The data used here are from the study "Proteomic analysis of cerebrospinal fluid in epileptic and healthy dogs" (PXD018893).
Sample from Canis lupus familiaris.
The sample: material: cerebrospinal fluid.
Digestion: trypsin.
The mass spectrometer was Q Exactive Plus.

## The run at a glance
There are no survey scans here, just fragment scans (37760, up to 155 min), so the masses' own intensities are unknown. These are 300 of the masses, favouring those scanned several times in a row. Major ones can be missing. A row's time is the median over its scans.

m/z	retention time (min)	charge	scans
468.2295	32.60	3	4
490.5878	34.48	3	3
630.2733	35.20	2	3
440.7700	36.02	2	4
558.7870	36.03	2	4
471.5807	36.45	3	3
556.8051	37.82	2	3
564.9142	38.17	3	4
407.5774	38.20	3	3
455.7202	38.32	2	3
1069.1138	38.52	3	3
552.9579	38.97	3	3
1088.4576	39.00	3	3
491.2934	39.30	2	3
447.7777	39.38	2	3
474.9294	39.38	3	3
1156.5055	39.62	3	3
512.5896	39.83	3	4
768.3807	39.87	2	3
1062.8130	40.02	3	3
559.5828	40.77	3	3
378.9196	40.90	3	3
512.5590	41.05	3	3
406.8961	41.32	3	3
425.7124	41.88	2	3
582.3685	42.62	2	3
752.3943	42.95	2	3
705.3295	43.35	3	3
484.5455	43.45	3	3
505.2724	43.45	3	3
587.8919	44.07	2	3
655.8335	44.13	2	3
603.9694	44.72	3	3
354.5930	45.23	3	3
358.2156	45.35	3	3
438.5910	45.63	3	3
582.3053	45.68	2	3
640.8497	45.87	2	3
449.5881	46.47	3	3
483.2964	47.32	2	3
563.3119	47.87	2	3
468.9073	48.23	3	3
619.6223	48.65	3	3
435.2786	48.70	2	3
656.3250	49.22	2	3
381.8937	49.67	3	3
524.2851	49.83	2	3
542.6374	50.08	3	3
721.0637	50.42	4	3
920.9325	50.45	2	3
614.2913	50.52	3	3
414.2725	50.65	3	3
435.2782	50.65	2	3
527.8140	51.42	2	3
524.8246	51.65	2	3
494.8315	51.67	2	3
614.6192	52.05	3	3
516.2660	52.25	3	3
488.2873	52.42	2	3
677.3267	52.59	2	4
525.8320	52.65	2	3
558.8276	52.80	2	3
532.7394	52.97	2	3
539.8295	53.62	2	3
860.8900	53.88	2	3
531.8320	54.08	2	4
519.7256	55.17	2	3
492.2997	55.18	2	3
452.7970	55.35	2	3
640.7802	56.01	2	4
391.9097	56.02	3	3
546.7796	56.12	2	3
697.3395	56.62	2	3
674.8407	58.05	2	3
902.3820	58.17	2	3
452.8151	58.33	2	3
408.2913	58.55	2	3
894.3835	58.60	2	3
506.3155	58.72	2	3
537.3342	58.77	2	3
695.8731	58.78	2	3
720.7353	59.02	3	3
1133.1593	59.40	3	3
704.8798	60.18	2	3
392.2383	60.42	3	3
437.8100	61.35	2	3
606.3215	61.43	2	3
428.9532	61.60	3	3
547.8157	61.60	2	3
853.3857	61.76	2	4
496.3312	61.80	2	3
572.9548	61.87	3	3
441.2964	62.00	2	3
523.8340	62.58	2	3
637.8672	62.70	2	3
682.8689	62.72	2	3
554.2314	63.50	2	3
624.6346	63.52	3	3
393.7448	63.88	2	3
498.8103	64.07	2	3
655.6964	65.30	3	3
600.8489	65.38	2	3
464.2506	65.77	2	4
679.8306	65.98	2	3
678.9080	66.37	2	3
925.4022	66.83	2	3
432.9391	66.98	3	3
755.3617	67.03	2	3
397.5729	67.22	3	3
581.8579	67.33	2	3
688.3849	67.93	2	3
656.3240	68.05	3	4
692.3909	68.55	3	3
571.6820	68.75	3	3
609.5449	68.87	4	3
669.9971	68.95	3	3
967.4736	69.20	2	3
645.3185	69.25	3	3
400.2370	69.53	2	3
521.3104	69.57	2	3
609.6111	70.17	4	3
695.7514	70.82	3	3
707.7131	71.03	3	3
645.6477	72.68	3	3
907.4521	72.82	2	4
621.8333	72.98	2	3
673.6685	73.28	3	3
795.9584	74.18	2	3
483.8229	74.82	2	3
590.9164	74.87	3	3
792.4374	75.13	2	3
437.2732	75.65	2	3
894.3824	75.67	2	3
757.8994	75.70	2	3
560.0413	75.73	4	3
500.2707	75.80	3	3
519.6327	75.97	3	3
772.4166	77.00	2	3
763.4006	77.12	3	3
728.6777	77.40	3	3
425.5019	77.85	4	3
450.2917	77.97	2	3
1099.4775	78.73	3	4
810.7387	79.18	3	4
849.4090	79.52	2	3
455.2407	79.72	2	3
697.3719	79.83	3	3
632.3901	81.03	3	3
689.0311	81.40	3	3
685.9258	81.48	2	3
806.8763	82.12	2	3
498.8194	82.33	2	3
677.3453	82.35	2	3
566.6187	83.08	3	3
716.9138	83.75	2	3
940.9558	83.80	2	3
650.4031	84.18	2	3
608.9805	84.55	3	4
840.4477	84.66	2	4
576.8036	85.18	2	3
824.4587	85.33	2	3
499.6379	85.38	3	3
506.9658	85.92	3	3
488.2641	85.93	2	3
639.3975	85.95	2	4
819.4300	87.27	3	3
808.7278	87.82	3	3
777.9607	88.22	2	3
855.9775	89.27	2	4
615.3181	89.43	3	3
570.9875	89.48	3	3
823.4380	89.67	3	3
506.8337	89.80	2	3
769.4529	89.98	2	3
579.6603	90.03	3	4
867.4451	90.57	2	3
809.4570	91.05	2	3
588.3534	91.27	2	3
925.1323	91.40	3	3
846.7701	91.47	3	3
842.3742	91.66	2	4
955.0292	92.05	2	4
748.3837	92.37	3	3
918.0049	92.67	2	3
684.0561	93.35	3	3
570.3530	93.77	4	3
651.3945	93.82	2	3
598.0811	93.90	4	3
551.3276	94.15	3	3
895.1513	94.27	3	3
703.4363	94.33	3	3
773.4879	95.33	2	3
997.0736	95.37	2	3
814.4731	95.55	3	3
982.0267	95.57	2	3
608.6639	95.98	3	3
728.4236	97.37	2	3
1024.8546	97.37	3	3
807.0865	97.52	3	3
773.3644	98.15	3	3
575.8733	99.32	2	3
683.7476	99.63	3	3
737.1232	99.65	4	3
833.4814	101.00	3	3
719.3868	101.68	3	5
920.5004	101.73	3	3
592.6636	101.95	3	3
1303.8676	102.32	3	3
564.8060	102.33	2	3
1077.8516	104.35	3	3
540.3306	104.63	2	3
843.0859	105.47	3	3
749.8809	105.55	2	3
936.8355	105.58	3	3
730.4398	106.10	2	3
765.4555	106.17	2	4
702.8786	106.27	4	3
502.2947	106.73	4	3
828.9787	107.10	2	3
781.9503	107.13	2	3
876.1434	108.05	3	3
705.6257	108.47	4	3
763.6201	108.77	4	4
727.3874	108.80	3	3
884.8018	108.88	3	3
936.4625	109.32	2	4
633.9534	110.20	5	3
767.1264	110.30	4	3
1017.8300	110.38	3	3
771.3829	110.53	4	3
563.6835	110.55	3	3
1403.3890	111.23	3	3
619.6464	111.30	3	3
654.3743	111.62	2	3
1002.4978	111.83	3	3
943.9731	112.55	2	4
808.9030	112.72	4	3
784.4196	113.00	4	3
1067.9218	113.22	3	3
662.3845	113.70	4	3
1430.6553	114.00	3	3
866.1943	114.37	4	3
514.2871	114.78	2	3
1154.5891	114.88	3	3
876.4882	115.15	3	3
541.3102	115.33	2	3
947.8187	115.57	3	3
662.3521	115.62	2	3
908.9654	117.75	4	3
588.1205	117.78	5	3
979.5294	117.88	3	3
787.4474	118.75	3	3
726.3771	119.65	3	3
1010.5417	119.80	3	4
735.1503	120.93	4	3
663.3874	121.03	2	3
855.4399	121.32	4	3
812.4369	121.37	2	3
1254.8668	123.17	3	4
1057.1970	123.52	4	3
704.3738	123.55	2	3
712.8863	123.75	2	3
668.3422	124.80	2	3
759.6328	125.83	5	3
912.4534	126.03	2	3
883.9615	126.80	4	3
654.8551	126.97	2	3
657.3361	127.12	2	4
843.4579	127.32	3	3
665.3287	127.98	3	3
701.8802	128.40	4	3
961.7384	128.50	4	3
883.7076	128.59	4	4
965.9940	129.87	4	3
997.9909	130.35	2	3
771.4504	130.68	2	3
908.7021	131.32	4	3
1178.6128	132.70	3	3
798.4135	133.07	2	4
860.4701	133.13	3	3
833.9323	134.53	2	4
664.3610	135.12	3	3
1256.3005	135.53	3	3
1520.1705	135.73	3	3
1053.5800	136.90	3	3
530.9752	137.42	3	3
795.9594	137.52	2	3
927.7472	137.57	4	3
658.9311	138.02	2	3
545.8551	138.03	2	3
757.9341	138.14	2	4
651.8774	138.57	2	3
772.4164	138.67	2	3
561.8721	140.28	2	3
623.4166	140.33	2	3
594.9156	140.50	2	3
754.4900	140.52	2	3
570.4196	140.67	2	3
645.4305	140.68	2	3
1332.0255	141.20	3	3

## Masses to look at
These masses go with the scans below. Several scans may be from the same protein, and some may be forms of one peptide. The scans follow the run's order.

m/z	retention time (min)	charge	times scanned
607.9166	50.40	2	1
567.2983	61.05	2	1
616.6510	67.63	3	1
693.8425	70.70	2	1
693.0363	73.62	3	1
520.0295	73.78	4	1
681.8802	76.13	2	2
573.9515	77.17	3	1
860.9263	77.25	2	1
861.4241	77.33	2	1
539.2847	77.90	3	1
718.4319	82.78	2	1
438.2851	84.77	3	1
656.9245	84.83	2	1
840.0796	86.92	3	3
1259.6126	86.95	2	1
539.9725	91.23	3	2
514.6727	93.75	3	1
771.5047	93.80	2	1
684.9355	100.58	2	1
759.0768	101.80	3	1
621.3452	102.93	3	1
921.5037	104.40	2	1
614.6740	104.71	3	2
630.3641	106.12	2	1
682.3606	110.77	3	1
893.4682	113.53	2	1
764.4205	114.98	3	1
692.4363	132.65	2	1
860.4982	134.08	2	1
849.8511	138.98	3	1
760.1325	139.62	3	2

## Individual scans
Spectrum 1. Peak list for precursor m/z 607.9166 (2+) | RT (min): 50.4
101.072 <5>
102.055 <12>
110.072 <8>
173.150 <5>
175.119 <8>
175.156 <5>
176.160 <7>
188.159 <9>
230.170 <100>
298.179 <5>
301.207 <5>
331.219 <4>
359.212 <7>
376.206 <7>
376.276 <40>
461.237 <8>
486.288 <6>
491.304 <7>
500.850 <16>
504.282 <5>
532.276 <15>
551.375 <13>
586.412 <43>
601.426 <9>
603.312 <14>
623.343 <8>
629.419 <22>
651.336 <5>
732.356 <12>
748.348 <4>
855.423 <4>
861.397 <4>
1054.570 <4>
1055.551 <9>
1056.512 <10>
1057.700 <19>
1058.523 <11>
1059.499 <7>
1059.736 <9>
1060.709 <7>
Proposed sequence: ITGK[TMT6plex]PIK[TMT6plex] (probable, 95%)
Fragment annotation:
230.17  whole tag
376.28  y1+
500.85  y5++
551.38  y6++
586.41  y3+
601.43  a4+
629.42  b4+

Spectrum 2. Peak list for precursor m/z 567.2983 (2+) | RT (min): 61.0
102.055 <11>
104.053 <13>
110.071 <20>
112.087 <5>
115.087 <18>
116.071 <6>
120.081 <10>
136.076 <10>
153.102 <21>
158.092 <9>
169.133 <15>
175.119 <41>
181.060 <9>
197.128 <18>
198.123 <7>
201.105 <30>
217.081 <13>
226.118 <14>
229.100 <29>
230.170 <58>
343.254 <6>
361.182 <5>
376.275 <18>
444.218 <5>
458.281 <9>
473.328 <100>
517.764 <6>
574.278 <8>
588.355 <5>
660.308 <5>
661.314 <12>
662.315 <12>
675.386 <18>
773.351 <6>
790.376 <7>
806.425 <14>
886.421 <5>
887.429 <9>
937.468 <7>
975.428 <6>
Proposed sequence: VPMMSDPK[TMT6plex] (secure, 99%)
Fragment annotation:
104.05  imm(M)
169.13  a2+
197.13  b2+
230.17  whole tag
376.28  y1+
473.33  y2+
517.76  y7++
588.36  y3+
675.39  y4+
806.43  y5+
937.47  y6+

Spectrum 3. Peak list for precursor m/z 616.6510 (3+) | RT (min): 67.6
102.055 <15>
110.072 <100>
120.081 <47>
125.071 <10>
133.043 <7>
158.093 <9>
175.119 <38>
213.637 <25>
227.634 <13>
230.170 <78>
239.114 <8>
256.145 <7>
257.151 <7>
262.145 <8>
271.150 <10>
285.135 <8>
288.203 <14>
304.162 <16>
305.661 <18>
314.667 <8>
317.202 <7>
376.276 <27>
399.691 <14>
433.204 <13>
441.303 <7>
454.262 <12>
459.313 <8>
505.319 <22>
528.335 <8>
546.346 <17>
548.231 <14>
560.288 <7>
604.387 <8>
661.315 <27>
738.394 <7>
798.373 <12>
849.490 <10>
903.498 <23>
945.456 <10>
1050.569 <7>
Proposed sequence: [TMT6plex]-KTSLEDFHLDEER (uncertain, 55%); alternatively K[TMT6plex]TSLEDFHLDEER (uncertain, 45%)
The site of the modification is ambiguous.
Fragment annotation (best match):
102.06  imm(E)
110.07  imm(H)
120.08  imm(F)
158.09  y1-NH3+
175.12  y1+
230.17  whole tag
285.14  FH internal
304.16  y2+
399.69  y6++
433.20  y3+
441.30  b2-H2O+
459.31  b2+
528.34  b3-H2O+
546.35  b3+
548.23  y4+
661.32  y5+
798.37  y6+
903.50  b6+
1050.57  b7+

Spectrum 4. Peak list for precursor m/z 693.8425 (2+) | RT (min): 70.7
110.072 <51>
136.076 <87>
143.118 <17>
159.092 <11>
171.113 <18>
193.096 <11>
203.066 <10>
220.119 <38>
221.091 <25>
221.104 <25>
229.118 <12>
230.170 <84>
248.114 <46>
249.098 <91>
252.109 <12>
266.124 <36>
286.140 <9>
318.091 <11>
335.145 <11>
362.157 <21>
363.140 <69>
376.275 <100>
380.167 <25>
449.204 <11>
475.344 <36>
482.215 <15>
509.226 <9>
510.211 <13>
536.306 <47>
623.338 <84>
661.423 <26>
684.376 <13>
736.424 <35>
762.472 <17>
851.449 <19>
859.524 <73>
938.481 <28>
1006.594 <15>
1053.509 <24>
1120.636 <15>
Proposed sequence: YGLDSDLSC[Carbamidomethyl]K[TMT6plex] (secure, 99%)
Fragment annotation:
136.08  imm(Y)
193.10  a2+
221.09  b2+
230.17  whole tag
286.14  GLD internal
318.09  DSD internal
376.28  y1+
449.20  b4+
536.31  y2+
623.34  y3+
736.42  y4+
851.45  y5+
938.48  y6+
1053.51  y7+

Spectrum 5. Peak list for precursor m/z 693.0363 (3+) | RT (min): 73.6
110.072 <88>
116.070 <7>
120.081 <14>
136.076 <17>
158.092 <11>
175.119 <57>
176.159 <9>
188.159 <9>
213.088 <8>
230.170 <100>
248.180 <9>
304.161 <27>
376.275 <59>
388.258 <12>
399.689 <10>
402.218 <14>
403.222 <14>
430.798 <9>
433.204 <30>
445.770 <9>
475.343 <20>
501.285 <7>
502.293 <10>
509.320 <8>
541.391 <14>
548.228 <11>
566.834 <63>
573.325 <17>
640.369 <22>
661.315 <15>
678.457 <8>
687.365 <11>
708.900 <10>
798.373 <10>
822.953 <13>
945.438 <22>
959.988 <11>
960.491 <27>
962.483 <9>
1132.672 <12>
Proposed sequence: [TMT6plex]-K[TMT6plex]TSLEDFHLDEER (secure, 99%)
Fragment annotation:
110.07  imm(H)
120.08  imm(F)
158.09  y1-NH3+
175.12  y1+
230.17  whole tag
304.16  y2+
388.26  b3++
399.69  y6++
433.20  y3+
509.32  b5++
548.23  y4+
566.83  b6++
640.37  b7++
661.32  y5+
687.37  prec-NH3+++
708.90  b8++
798.37  y6+
822.95  b10++
945.44  y7+

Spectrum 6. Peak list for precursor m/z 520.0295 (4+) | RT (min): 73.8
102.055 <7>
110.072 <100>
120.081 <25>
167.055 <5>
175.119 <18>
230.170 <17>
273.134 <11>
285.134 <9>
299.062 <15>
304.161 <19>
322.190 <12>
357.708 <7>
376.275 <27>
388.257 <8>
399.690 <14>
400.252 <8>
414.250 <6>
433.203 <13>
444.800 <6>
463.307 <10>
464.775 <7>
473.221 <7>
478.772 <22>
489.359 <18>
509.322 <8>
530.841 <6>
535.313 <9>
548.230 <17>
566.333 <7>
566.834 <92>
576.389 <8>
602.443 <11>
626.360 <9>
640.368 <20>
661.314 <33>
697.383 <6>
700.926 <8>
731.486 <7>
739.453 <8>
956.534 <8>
Same neutral mass as scan 5, at another charge and at about the same time. Recurring here: scan 5's b6++, b7++, y1+, y2+, y3+, y4+, y5+ and y6++.
Proposed sequence: [TMT6plex]-K[TMT6plex]TSLEDFHLDEER (secure, 99%)
Fragment annotation:
102.06  imm(E)
110.07  imm(H)
120.08  imm(F)
175.12  y1+
230.17  whole tag
285.13  FH internal
304.16  y2+
388.26  b3++
399.69  y6++
433.20  y3+
444.80  b4++
473.22  y7++
509.32  b5++
548.23  y4+
566.83  b6++
640.37  b7++
661.31  y5+

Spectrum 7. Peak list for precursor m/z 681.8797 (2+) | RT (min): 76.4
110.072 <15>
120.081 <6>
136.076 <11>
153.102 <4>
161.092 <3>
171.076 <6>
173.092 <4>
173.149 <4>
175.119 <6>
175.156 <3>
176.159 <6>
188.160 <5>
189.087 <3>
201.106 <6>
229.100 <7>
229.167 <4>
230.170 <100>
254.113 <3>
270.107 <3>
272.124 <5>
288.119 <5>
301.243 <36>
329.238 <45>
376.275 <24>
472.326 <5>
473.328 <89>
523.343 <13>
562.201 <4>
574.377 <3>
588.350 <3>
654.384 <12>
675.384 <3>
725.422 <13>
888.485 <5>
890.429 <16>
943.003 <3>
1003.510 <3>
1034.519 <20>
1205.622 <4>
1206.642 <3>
Compared with scan 2, the neutral mass is about 229.16 Da heavier. Recurring here: scan 2's y1+, y2+, y3+ and y4+.
Proposed sequence: [TMT6plex]-VPMMSDPK[TMT6plex] (secure, 99%)
Fragment annotation:
201.11  PM-CO internal
229.10  PM internal
230.17  whole tag
301.24  a1+
329.24  b1+
376.28  y1+
473.33  y2+
562.20  PMMSD internal
588.35  y3+
675.38  y4+
890.43  b6+
1034.52  y7+

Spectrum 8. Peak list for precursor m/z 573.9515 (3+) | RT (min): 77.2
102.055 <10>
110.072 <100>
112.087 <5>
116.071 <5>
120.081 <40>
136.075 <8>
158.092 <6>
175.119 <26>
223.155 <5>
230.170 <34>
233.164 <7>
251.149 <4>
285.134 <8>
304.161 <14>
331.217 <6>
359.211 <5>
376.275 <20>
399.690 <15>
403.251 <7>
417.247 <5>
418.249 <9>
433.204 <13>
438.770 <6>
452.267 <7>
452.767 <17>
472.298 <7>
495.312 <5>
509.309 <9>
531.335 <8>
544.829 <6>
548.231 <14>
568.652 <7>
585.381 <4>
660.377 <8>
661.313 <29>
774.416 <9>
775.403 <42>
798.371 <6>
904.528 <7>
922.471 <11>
Relative to scan 5, the neutral mass is about 357.25 Da lighter. The peaks in common include that scan's y1+, y2+, y3+, y4+, y5+, y6+ and y6++.
Proposed sequence: [TMT6plex]-TSLEDFHLDEER (secure, 99%)
Fragment annotation:
102.06  imm(E)
110.07  imm(H)
112.09  imm(R-NH3)
120.08  imm(F)
158.09  y1-NH3+
175.12  y1+
223.16  HL-CO internal
230.17  whole tag
251.15  HL internal
285.13  FH internal
304.16  y2+
331.22  b1+
399.69  y6++
418.25  b2+
433.20  y3+
531.34  b3+
548.23  y4+
660.38  b4+
661.31  y5+
775.40  b5+
798.37  y6+
922.47  b6+

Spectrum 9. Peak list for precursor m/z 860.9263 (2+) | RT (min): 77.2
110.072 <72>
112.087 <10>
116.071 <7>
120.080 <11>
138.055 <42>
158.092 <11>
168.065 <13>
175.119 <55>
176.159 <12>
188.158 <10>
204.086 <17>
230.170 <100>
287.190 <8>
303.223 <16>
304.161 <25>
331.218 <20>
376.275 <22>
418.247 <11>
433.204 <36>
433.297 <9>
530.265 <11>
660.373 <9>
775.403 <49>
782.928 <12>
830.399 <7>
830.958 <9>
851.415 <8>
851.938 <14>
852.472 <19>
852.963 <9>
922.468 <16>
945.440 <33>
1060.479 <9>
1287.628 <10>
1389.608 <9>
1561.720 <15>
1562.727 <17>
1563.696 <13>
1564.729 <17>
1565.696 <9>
Proposed sequence: [TMT6plex]-TSLEDFHLDEER isolated at M+1 (secure, 99%)
Fragment annotation:
110.07  imm(H)
112.09  imm(R-NH3)
120.08  imm(F)
158.09  y1-NH3+
175.12  y1+
230.17  whole tag
303.22  a1+
304.16  y2+
331.22  b1+
418.25  b2+
433.20  y3+
530.27  b7++
660.37  b4+
775.40  b5+
851.42  prec-H2O++
922.47  b6+
945.44  y7+
1060.48  y8+
1287.63  b9+
1389.61  y11+

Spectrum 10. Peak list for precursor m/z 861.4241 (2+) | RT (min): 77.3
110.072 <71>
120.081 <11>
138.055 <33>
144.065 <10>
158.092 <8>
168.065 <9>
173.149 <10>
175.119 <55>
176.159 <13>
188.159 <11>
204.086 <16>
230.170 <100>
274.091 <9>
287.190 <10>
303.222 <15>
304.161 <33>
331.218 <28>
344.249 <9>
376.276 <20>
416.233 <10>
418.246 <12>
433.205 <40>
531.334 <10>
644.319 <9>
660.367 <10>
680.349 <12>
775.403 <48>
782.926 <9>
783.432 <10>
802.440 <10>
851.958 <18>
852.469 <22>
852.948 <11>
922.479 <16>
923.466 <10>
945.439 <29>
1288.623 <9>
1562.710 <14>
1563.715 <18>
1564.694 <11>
Proposed sequence: [TMT6plex]-TSLEDFHLDEER isolated at M+2 (secure, 99%)
Fragment annotation:
110.07  imm(H)
120.08  imm(F)
158.09  y1-NH3+
175.12  y1+
230.17  whole tag
303.22  a1+
304.16  y2+
331.22  b1+
418.25  b2+
433.21  y3+
531.33  b3+
644.32  b9++
775.40  b5+
922.48  b6+
945.44  y7+

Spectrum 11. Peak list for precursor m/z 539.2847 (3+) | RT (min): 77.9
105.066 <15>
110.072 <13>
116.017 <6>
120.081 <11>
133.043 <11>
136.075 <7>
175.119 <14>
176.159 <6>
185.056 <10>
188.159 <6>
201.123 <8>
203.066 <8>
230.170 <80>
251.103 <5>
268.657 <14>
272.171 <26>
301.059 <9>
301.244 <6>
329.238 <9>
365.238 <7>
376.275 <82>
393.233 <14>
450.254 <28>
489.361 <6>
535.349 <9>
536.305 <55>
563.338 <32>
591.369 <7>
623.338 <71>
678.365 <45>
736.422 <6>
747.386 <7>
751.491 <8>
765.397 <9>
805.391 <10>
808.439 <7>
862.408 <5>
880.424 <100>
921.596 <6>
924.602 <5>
Relative to scan 4, this peptide measures about 229.16 Da heavier. Shared peaks include that scan's y1+, y2+, y3+ and y4+. Shifted by that mass: scan 4's b2+ to 450.25, b4+ to 678.37.
Proposed sequence: [TMT6plex]-YGLDSDLSC[Carbamidomethyl]K[TMT6plex] (secure, 99%)
Fragment annotation:
133.04  imm(C(cam))
136.08  imm(Y)
185.06  DS-H2O internal
201.12  LS internal
203.07  DS internal
230.17  whole tag
268.66  y2++
365.24  a1+
376.28  y1+
393.23  b1+
450.25  b2+
535.35  a3+
536.31  y2+
563.34  b3+
623.34  y3+
678.37  b4+
736.42  y4+
747.39  b5-H2O+
765.40  b5+
862.41  b6-H2O+
880.42  b6+

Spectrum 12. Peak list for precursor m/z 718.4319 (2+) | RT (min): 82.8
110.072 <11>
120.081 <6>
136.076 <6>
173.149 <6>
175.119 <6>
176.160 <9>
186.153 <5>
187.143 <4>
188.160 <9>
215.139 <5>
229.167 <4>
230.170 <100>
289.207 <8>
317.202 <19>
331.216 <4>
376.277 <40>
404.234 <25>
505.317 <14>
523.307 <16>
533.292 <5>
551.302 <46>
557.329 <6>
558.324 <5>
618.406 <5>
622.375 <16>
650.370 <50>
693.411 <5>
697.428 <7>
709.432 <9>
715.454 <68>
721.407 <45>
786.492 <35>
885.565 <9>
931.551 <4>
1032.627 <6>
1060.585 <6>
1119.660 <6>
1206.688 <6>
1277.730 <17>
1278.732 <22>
Proposed sequence: [TMT6plex]-SSFVAPLEK[TMT6plex] (secure, 99%)
Fragment annotation:
120.08  imm(F)
230.17  whole tag
289.21  a1+
317.20  b1+
376.28  y1+
404.23  b2+
505.32  y2+
523.31  a3+
533.29  b3-H2O+
551.30  b3+
618.41  y3+
622.38  a4+
650.37  b4+
693.41  a5+
709.43  prec-H2O++
715.45  y4+
721.41  b5+
786.49  y5+
885.57  y6+
931.55  b7+
1032.63  y7+
1060.59  b8+
1119.66  y8+

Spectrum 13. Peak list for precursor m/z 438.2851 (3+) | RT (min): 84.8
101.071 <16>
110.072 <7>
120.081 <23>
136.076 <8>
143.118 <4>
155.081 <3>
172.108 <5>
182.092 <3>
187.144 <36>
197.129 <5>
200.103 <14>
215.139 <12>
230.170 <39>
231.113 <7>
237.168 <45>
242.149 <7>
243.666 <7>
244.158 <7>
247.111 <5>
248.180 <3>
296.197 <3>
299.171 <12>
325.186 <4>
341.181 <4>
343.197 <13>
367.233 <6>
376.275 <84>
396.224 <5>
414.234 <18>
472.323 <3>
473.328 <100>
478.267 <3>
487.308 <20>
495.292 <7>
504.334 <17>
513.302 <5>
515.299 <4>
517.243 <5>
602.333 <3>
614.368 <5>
Proposed sequence: TIQAVLTIPK[TMT6plex] (secure, 99%)
Fragment annotation:
101.07  imm(Q)
172.11  QA-CO internal
187.14  a2+
197.13  b2-H2O+
200.10  QA internal
215.14  b2+
230.17  whole tag
237.17  y2++
242.15  IQ internal
299.17  QAV internal
325.19  b3-H2O+
343.20  b3+
376.28  y1+
396.22  b4-H2O+
414.23  b4+
473.33  y2+
495.29  b5-H2O+
513.30  b5+

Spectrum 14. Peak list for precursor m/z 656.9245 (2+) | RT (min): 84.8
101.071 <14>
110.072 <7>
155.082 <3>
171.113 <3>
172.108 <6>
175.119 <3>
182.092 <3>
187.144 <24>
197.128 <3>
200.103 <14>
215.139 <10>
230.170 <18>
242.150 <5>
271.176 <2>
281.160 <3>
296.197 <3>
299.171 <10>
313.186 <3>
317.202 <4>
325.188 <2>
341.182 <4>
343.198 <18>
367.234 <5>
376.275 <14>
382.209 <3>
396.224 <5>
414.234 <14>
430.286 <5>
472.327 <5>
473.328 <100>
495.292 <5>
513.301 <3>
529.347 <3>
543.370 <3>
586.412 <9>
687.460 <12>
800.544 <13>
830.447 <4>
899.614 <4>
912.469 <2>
Same neutral mass as scan 13, at another charge and at about the same time. Recurring here: scan 13's b2+, b3+, b4+, b5+, y1+ and y2+.
Proposed sequence: TIQAVLTIPK[TMT6plex] (secure, 99%)
Fragment annotation:
101.07  imm(Q)
171.11  AV internal
172.11  QA-CO internal
187.14  a2+
197.13  b2-H2O+
200.10  QA internal
215.14  b2+
230.17  whole tag
242.15  IQ internal
299.17  QAV internal
313.19  IQA internal
325.19  b3-H2O+
343.20  b3+
376.28  y1+
396.22  b4-H2O+
414.23  b4+
473.33  y2+
495.29  b5-H2O+
513.30  b5+
586.41  y3+
687.46  y4+
800.54  y5+
899.61  y6+

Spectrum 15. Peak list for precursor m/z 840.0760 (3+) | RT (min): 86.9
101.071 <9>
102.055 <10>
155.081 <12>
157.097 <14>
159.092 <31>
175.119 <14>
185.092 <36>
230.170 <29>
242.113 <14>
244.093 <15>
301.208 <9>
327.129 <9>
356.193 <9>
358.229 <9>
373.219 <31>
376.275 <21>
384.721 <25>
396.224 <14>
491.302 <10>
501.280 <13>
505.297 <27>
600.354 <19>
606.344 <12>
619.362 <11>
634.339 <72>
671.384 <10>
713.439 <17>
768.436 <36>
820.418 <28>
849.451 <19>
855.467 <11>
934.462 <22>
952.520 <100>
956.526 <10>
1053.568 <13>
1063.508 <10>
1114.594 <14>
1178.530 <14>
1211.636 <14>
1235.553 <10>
Proposed sequence: [TMT6plex]-AGFEWNEDGAGTTPSPGLQPTR isolated at M+1 (secure, 99%)
Fragment annotation:
101.07  imm(Q)
102.06  imm(E)
155.08  PG internal
157.10  PS-CO internal
159.09  imm(W)
175.12  y1+
185.09  PS internal
230.17  whole tag
242.11  SPG internal
244.09  NE internal
301.21  b1+
356.19  y3-NH3+
358.23  b2+
373.22  y3+
384.72  y7++
396.22  PGLQ internal
501.28  y4+
505.30  b3+
606.34  a4+
634.34  b4+
671.38  y6+
768.44  y7+
820.42  b5+
855.47  y8+
934.46  b6+
952.52  y9+
1053.57  y10+
1063.51  b7+
1178.53  b8+
1211.64  y12+
1235.55  b9+

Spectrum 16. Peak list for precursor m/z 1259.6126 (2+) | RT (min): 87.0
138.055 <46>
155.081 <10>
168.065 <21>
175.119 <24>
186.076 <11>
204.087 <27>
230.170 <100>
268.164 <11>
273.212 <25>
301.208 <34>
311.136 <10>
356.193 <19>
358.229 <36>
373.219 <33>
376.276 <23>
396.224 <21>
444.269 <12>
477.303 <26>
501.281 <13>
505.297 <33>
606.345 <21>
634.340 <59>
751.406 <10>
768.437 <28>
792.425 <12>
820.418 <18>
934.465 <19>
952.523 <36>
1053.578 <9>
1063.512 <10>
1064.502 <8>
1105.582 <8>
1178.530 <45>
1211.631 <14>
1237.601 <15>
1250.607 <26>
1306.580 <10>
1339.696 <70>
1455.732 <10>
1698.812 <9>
Proposed sequence: [TMT6plex]-AGFEWNEDGAGTTPSPGLQPTR isolated at M+1 (secure, 99%)
Fragment annotation:
155.08  PG internal
175.12  y1+
230.17  whole tag
268.16  PGL internal
273.21  a1+
301.21  b1+
356.19  y3-NH3+
358.23  b2+
373.22  y3+
396.22  PGLQ internal
477.30  a3+
501.28  y4+
505.30  b3+
606.35  a4+
634.34  b4+
751.41  y7-NH3+
768.44  y7+
792.43  a5+
820.42  b5+
934.47  b6+
952.52  y9+
1053.58  y10+
1063.51  b7+
1178.53  b8+
1211.63  y12+
1250.61  prec-NH3++
1306.58  b10+
1339.70  y14+

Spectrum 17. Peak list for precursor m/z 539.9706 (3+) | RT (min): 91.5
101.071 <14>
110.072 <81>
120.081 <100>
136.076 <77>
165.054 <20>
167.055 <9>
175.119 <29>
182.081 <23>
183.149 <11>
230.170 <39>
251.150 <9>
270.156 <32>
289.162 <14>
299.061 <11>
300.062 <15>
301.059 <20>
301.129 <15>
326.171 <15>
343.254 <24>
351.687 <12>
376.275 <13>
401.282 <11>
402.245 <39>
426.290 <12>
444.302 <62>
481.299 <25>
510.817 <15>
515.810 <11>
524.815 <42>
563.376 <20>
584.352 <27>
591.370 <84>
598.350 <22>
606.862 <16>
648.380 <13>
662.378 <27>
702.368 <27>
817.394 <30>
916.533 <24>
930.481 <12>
Proposed sequence: [TMT6plex]-LTFPLDYHLNR (secure, 99%)
Fragment annotation:
110.07  imm(H)
120.08  imm(F)
136.08  imm(Y)
175.12  y1+
230.17  whole tag
251.15  HL internal
270.16  y4++
289.16  y2+
301.13  YH internal
326.17  PLD internal
343.25  b1+
351.69  y5++
402.25  y3+
426.29  b2-H2O+
444.30  b2+
563.38  a3+
591.37  b3+
702.37  y5+
817.39  y6+
916.53  b6+
930.48  y7+

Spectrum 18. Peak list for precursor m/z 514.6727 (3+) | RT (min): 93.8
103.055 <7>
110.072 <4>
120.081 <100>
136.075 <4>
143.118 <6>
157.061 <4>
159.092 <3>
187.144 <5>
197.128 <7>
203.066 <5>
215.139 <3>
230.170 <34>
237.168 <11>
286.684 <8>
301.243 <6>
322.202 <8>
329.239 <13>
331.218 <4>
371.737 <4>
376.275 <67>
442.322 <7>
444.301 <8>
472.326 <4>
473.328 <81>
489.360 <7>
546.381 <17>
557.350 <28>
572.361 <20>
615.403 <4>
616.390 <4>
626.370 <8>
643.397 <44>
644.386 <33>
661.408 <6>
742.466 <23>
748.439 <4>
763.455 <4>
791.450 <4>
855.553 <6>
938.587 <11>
Compared with scan 14, the neutral mass is about 229.16 Da heavier. Shared peaks include scan 14's y1+ and y2+. Moved by the same mass: that scan's b2+ to 444.30, b3+ to 572.36, b4+ to 643.40, b5+ to 742.47.
Proposed sequence: [TMT6plex]-TIQAVLTIPK[TMT6plex] (secure, 99%)
Fragment annotation:
187.14  LT-CO internal
197.13  LT-H2O internal
215.14  LT internal
230.17  whole tag
237.17  y2++
331.22  b1+
376.28  y1+
444.30  b2+
473.33  y2+
572.36  b3+
615.40  a4+
626.37  b4-NH3+
643.40  b4+
742.47  b5+
855.55  b6+
938.59  b7-H2O+

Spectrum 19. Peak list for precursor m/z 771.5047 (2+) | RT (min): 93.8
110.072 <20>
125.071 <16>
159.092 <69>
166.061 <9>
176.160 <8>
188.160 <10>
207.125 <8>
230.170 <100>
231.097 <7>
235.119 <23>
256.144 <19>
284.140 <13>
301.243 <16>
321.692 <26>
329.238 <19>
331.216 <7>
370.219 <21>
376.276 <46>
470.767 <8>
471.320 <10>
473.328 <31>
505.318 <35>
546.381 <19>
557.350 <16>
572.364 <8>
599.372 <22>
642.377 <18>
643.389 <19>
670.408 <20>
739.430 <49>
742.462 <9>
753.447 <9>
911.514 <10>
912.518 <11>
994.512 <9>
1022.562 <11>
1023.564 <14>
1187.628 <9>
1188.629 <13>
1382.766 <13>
The same neutral mass as scan 18, in a different charge state and at about the same time. Shared peaks include that scan's b1+, b3+, b4+, b5+, y1+ and y2+.
Proposed sequence: [TMT6plex]-TIQAVLTIPK[TMT6plex] (probable, 90%)
Fragment annotation:
230.17  whole tag
331.22  b1+
376.28  y1+
473.33  y2+
572.36  b3+
643.39  b4+
742.46  b5+
Likely also present: [TMT6plex]-LGAQATWTEVPWPHEK[TMT6plex]/3 at m/z 770.09, with y2+ 505.32, b4+ 599.37, y3+ 642.38, b5+ 670.41, y4+ 739.43, y6+ 1022.56, b9+ 1187.63

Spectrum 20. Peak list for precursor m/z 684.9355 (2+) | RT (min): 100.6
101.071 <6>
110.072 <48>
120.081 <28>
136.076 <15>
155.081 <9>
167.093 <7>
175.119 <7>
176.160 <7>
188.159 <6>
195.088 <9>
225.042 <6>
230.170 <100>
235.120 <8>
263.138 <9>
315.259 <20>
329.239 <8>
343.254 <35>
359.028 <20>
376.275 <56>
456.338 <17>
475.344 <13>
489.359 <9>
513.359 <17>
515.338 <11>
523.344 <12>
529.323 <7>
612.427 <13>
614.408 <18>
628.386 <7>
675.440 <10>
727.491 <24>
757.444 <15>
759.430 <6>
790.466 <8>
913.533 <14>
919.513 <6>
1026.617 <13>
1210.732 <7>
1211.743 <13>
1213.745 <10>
Proposed sequence: [TMT6plex]-LLGVAYFK[TMT6plex] (secure, 99%)
Fragment annotation:
120.08  imm(F)
136.08  imm(Y)
230.17  whole tag
315.26  a1+
343.25  b1+
376.28  y1+
456.34  b2+
513.36  b3+
523.34  y2+
612.43  b4+
757.44  y4+
913.53  y6+
1026.62  y7+

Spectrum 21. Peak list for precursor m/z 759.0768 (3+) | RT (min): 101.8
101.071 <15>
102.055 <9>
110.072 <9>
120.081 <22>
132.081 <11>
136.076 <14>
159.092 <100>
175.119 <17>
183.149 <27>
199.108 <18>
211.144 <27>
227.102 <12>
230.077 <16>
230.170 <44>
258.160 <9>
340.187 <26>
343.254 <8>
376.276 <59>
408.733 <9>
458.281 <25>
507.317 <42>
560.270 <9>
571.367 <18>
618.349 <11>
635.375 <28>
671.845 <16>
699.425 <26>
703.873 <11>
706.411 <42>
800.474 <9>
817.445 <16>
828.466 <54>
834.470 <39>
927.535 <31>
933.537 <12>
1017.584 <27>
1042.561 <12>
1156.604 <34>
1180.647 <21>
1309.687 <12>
Proposed sequence: [TMT6plex]-LDLQEVN[Deamidated]NWVQAQMK[TMT6plex] (probable, 95%)
Fragment annotation:
101.07  imm(Q)
102.06  imm(E)
159.09  imm(W)
230.08  N[Deamidated]N internal
230.17  whole tag
343.25  b1+
376.28  y1+
458.28  b2+
507.32  y2+
571.37  b3+
618.35  y3-NH3+
635.38  y3+
699.43  b4+
706.41  y4+
800.47  a5+
817.45  y5-NH3+
828.47  b5+
834.47  y5+
927.54  b6+
933.54  y6+
1042.56  b7+
1156.60  b8+

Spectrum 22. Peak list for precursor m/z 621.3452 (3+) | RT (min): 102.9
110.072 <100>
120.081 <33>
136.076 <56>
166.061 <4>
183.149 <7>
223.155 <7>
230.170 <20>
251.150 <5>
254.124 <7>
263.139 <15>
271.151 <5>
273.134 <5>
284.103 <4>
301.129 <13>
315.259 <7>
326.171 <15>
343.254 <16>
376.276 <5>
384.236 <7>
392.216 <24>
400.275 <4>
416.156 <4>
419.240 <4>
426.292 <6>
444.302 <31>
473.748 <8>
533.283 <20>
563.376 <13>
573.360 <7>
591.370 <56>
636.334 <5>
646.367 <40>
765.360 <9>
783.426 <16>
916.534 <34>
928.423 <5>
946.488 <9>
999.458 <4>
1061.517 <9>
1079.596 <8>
Against scan 17, this peptide measures about 244.12 Da heavier. Shared peaks include scan 17's b1+, b2+, b3+ and b6+. Moved by the same mass, divided by the ion's charge: scan 17's y1+ to 419.24 (y3+ here), y2+ to 533.28 (y4+ here), y3+ to 646.37 (y5+ here), y4++ to 392.22 (y6++ here), y5+ to 946.49 (y7+ here).
Proposed sequence: [TMT6plex]-LTFPLDYHLNRPF (secure, 99%)
Fragment annotation:
110.07  imm(H)
120.08  imm(F)
136.08  imm(Y)
223.16  HL-CO internal
230.17  whole tag
251.15  HL internal
263.14  y2+
271.15  NR internal
273.13  YH-CO internal
301.13  YH internal
315.26  a1+
326.17  PLD internal
343.25  b1+
384.24  LNR internal
392.22  y6++
416.16  DYH internal
419.24  y3+
426.29  b2-H2O+
444.30  b2+
473.75  y7++
533.28  y4+
563.38  a3+
573.36  b3-H2O+
591.37  b3+
636.33  y10++
646.37  y5+
783.43  y6+
916.53  b6+
946.49  y7+
1061.52  y8+
1079.60  b7+

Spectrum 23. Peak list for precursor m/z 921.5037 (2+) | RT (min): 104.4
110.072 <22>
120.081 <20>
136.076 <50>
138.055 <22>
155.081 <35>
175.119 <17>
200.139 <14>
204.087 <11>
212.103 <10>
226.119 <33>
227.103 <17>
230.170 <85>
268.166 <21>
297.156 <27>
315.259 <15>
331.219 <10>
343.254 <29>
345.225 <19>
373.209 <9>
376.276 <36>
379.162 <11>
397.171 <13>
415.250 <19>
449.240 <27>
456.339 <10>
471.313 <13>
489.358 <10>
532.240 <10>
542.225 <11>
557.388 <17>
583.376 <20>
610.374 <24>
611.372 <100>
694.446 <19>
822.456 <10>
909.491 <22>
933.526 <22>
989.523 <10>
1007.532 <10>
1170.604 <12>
Proposed sequence: [TMT6plex]-LQSLFDSPDFSK[TMT6plex] (secure, 99%)
Fragment annotation:
120.08  imm(F)
230.17  whole tag
315.26  a1+
343.25  b1+
376.28  y1+
471.31  b2+
610.37  y3+
822.46  y5+
909.49  y6+
933.53  b6+

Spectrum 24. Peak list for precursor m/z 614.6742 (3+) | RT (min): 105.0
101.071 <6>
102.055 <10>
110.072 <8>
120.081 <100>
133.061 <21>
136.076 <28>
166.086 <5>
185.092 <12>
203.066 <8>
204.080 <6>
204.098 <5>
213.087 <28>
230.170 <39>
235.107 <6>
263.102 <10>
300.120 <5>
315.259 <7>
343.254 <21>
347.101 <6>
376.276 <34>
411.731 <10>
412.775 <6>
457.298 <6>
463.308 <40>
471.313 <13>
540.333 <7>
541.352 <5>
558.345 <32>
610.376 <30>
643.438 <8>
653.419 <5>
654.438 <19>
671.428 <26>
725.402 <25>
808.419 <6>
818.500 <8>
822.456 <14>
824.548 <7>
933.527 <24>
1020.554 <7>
The same neutral mass as scan 23, in a different charge state. The peaks in common include scan 23's b1+, b2+, b6+, y1+, y3+ and y5+.
Proposed sequence: [TMT6plex]-LQSLFDSPDFSK[TMT6plex] (secure, 99%)
Fragment annotation:
101.07  imm(Q)
120.08  imm(F)
185.09  SP internal
203.07  DS internal
213.09  PD internal
230.17  whole tag
235.11  FS internal
263.10  FD internal
300.12  DSP internal
315.26  a1+
343.25  b1+
376.28  y1+
411.73  y5++
463.31  y2+
471.31  b2+
540.33  b3-H2O+
558.35  b3+
610.38  y3+
643.44  a4+
653.42  b4-H2O+
671.43  b4+
725.40  y4+
818.50  b5+
822.46  y5+
933.53  b6+
1020.55  b7+

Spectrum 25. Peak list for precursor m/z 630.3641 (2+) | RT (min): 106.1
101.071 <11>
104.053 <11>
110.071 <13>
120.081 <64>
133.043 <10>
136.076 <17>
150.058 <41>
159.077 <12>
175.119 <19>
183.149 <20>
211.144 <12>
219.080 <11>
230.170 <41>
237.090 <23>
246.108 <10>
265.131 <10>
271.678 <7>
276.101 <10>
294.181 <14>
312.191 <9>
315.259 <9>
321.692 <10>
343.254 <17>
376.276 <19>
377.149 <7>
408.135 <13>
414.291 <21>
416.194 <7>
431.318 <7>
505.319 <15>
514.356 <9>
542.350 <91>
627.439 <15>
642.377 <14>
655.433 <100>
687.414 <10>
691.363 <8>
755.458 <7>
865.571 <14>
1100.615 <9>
Proposed sequence: [TMT6plex]-IAQLPLTGSM (secure, 99%)
Fragment annotation:
101.07  imm(Q)
104.05  imm(M)
150.06  y1+
159.08  TG internal
183.15  LP-CO internal
211.14  LP internal
219.08  y2-H2O+
230.17  whole tag
237.09  y2+
246.11  TGS internal
276.10  y3-H2O+
294.18  PLT-H2O internal
312.19  PLT internal
315.26  a1+
343.25  b1+
377.15  y4-H2O+
414.29  b2+
514.36  a3+
542.35  b3+
627.44  a4+
655.43  b4+
865.57  b6+

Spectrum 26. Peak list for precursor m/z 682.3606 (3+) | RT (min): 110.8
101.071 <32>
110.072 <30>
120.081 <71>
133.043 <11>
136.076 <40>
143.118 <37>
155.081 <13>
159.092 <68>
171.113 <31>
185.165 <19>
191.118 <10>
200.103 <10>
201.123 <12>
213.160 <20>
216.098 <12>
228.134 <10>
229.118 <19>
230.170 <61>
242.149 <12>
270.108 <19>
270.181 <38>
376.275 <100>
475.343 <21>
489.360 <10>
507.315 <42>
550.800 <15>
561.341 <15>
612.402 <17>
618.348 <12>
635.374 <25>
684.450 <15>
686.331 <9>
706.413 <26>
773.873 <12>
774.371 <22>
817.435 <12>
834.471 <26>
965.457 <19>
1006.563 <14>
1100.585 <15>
Relative to scan 21, the neutral mass is about 230.15 Da lighter. Recurring here: scan 21's y1+, y2+, y3+, y4+ and y5+.
Proposed sequence: LDLQEVNNWVQAQMK[TMT6plex] (probable, 90%)
Fragment annotation:
101.07  imm(Q)
159.09  imm(W)
201.12  a2+
229.12  b2+
230.17  whole tag
376.28  y1+
507.32  y2+
618.35  y3-NH3+
635.37  y3+
706.41  y4+
817.44  y5-NH3+
834.47  y5+

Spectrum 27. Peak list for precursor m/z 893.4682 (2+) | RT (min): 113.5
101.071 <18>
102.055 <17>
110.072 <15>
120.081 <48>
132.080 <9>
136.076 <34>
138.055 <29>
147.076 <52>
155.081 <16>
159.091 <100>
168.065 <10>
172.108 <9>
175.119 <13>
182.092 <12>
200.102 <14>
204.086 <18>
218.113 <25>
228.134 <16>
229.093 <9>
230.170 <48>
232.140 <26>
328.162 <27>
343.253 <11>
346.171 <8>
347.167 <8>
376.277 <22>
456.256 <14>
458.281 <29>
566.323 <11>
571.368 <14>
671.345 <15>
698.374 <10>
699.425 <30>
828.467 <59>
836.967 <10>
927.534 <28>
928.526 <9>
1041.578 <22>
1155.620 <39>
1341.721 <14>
Against scan 21, the neutral mass is about 489.29 Da lighter. Shared peaks include that scan's b1+, b2+, b3+, b4+, b5+ and b6+.
Proposed sequence: [TMT6plex]-LDLQEVNNWVQAQ (secure, 99%)
Fragment annotation:
101.07  imm(Q)
102.06  imm(E)
147.08  y1+
159.09  imm(W)
200.10  y2-H2O+
218.11  y2+
228.13  VQ internal
229.09  NN internal
230.17  whole tag
328.16  y3-H2O+
343.25  b1+
346.17  y3+
458.28  b2+
571.37  b3+
699.43  b4+
828.47  b5+
927.53  b6+
1041.58  b7+
1155.62  b8+

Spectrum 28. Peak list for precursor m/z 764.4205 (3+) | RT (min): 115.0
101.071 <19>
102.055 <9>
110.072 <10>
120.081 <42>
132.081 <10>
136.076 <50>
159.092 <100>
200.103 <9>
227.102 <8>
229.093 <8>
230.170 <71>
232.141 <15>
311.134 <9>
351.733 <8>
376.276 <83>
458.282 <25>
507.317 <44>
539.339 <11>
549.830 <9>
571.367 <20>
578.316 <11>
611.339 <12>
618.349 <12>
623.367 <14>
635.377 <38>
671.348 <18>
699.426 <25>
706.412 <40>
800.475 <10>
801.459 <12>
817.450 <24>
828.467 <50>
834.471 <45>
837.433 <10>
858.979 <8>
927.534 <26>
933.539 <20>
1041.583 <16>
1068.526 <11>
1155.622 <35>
Proposed sequence: [TMT6plex]-LDLQEVNNW[Oxidation]VQAQMK[TMT6plex] isolated at M+1 (probable, 90%)
Fragment annotation:
101.07  imm(Q)
102.06  imm(E)
159.09  imm(W)
200.10  QA internal
229.09  NN internal
230.17  whole tag
376.28  y1+
458.28  b2+
507.32  y2+
571.37  b3+
618.35  y3-NH3+
635.38  y3+
699.43  b4+
706.41  y4+
800.48  a5+
817.45  y5-NH3+
828.47  b5+
834.47  y5+
927.53  b6+
933.54  y6+
1041.58  b7+
1155.62  b8+

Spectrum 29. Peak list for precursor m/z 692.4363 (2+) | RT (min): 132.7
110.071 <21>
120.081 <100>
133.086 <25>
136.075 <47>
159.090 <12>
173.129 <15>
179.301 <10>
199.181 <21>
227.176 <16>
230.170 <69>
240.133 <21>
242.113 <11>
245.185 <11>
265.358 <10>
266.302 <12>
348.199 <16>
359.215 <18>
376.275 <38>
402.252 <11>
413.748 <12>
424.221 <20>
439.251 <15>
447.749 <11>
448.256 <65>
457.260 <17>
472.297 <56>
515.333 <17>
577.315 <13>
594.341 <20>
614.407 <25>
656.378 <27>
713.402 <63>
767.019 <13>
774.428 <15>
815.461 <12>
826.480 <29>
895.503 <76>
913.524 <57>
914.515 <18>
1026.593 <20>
Proposed sequence: [TMT6plex]-EIPSGISILLL (secure, 99%)
Fragment annotation:
227.18  y2-H2O+
230.17  whole tag
242.11  PSG internal
245.19  y2+
359.22  b1+
472.30  b2+
656.38  b4+
713.40  b5+
826.48  b6+
895.50  b7-H2O+
913.52  b7+
1026.59  b8+

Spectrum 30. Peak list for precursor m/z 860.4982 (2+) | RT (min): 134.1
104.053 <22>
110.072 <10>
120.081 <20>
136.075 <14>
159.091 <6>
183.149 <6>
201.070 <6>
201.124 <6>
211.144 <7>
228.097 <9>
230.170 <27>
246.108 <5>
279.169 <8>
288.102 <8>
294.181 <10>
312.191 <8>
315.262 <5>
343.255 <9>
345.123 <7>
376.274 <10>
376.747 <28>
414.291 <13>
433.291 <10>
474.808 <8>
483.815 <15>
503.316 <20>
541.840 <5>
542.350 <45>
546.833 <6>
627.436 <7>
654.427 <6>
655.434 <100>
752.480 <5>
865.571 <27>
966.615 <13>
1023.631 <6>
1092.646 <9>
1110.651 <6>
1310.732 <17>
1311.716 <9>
Against scan 25, the neutral mass is about 460.27 Da heavier. Recurring here: scan 25's b1+, b2+, b3+, b4+ and b6+.
Proposed sequence: [TMT6plex]-IAQLPLTGSMSIIF (secure, 99%)
Fragment annotation:
104.05  imm(M)
120.08  imm(F)
183.15  LP-CO internal
201.12  SI internal
211.14  LP internal
228.10  TGS-H2O internal
230.17  whole tag
246.11  TGS internal
279.17  y2+
294.18  PLT-H2O internal
312.19  PLT internal
315.26  a1+
343.26  b1+
414.29  b2+
542.35  b3+
627.44  a4+
655.43  b4+
752.48  b5+
865.57  b6+
966.62  b7+
1023.63  b8+
1092.65  b9-H2O+
1310.73  b11-H2O+
1311.72  b11-NH3+

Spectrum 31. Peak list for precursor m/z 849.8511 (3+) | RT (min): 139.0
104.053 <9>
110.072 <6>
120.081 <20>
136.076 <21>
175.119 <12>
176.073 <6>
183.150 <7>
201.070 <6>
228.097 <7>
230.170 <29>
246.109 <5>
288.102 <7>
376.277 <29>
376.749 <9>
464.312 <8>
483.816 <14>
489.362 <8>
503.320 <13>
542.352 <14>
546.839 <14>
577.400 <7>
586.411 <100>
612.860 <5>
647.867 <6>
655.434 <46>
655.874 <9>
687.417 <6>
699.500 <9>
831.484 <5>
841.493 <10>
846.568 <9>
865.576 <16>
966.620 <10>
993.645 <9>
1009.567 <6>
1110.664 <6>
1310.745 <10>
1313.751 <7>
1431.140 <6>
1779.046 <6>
Compared with scan 30, this peptide measures about 827.55 Da heavier. Recurring here: that scan's b3+, b4+, b6+ and b7+.
Proposed sequence: [TMT6plex]-IAQLPLTGSMSIIFFLPLK[TMT6plex] (secure, 99%)
Fragment annotation:
104.05  imm(M)
120.08  imm(F)
228.10  TGS-H2O internal
230.17  whole tag
246.11  TGS internal
376.28  y1+
489.36  y2+
542.35  b3+
586.41  y3+
655.43  b4+
699.50  y4+
846.57  y5+
865.58  b6+
966.62  b7+
993.65  y6+
1110.66  b9+
1310.75  b11-H2O+
1779.05  y14-NH3+

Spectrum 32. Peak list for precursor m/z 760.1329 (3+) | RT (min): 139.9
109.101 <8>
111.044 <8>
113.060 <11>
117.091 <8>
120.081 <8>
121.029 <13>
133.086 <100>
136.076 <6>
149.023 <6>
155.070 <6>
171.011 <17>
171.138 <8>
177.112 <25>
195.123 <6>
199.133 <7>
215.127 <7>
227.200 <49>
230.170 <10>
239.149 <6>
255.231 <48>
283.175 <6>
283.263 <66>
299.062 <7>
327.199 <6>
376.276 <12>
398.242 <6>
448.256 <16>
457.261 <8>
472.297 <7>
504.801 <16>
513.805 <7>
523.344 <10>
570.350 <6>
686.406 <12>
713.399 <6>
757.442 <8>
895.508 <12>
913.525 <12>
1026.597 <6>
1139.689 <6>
Against scan 29, this peptide measures about 894.52 Da heavier. Recurring here: that scan's b2+, b5+, b7+ and b8+.
Proposed sequence: [TMT6plex]-EIPSGISILLLGVAYFK[TMT6plex] (probable, 90%); alternatively [TMT6plex]-EIPSGISILLGLVAYFK[TMT6plex] (outside chance, 5%)
Two adjacent residues could be the other way round.
Fragment annotation (best match):
120.08  imm(F)
136.08  imm(Y)
230.17  whole tag
376.28  y1+
472.30  b2+
513.81  y7++
523.34  y2+
570.35  y8++
686.41  y3+
713.40  b5+
757.44  y4+
895.51  b7-H2O+
913.53  b7+
1026.60  b8+
1139.69  b9+

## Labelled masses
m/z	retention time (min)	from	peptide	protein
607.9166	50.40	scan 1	ITGK[TMT6plex]PIK[TMT6plex]	SERPINF1
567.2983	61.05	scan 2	VPMMSDPK[TMT6plex]	SERPINF1
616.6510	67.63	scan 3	[TMT6plex]-KTSLEDFHLDEER (site uncertain)	SERPINF1
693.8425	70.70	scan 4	YGLDSDLSC[Carbamidomethyl]K[TMT6plex]	SERPINF1
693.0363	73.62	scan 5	[TMT6plex]-K[TMT6plex]TSLEDFHLDEER	SERPINF1
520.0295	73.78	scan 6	[TMT6plex]-K[TMT6plex]TSLEDFHLDEER	SERPINF1
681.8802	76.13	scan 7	[TMT6plex]-VPMMSDPK[TMT6plex]	SERPINF1
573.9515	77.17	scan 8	[TMT6plex]-TSLEDFHLDEER	SERPINF1
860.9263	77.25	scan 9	[TMT6plex]-TSLEDFHLDEER isolated at M+1	SERPINF1
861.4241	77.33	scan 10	[TMT6plex]-TSLEDFHLDEER isolated at M+2	SERPINF1
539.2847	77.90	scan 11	[TMT6plex]-YGLDSDLSC[Carbamidomethyl]K[TMT6plex]	SERPINF1
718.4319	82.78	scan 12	[TMT6plex]-SSFVAPLEK[TMT6plex]	SERPINF1
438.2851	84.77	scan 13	TIQAVLTIPK[TMT6plex]	SERPINF1
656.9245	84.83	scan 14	TIQAVLTIPK[TMT6plex]	SERPINF1
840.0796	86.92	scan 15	[TMT6plex]-AGFEWNEDGAGTTPSPGLQPTR isolated at M+1	SERPINF1
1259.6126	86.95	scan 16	[TMT6plex]-AGFEWNEDGAGTTPSPGLQPTR isolated at M+1	SERPINF1
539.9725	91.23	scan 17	[TMT6plex]-LTFPLDYHLNR	SERPINF1
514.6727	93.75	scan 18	[TMT6plex]-TIQAVLTIPK[TMT6plex]	SERPINF1
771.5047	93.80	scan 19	[TMT6plex]-TIQAVLTIPK[TMT6plex]	SERPINF1
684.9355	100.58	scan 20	[TMT6plex]-LLGVAYFK[TMT6plex]	SERPINF1
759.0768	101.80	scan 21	[TMT6plex]-LDLQEVN[Deamidated]NWVQAQMK[TMT6plex]	SERPINF1
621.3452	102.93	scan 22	[TMT6plex]-LTFPLDYHLNRPF	SERPINF1
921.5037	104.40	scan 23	[TMT6plex]-LQSLFDSPDFSK[TMT6plex]	SERPINF1
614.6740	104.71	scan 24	[TMT6plex]-LQSLFDSPDFSK[TMT6plex]	SERPINF1
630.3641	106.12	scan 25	[TMT6plex]-IAQLPLTGSM	SERPINF1
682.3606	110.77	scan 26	LDLQEVNNWVQAQMK[TMT6plex]	SERPINF1
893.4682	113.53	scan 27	[TMT6plex]-LDLQEVNNWVQAQ	SERPINF1
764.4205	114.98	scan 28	[TMT6plex]-LDLQEVNNW[Oxidation]VQAQMK[TMT6plex] isolated at M+1	SERPINF1
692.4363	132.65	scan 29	[TMT6plex]-EIPSGISILLL	SERPINF1
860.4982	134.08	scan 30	[TMT6plex]-IAQLPLTGSMSIIF	SERPINF1
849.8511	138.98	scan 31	[TMT6plex]-IAQLPLTGSMSIIFFLPLK[TMT6plex]	SERPINF1
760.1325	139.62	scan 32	[TMT6plex]-EIPSGISILLLGVAYFK[TMT6plex]	SERPINF1

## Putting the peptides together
- Scans 1, 2, 3, 4, 5, 6, 7, 8, 9, 10, 11, 12, 13, 14, 15, 16, 17, 18, 19, 20, 21, 22, 23, 24, 25, 26, 27, 28, 29, 30, 31 and 32: 19 peptides of Serpin family F member 1 (SERPINF1, A0A8C0PWC9). These scans cover residues 152-160, 175-189, 198-214, 225-237, 241-248, 253-281, 307-316, 334-352 and 360-394 of its 418 residues.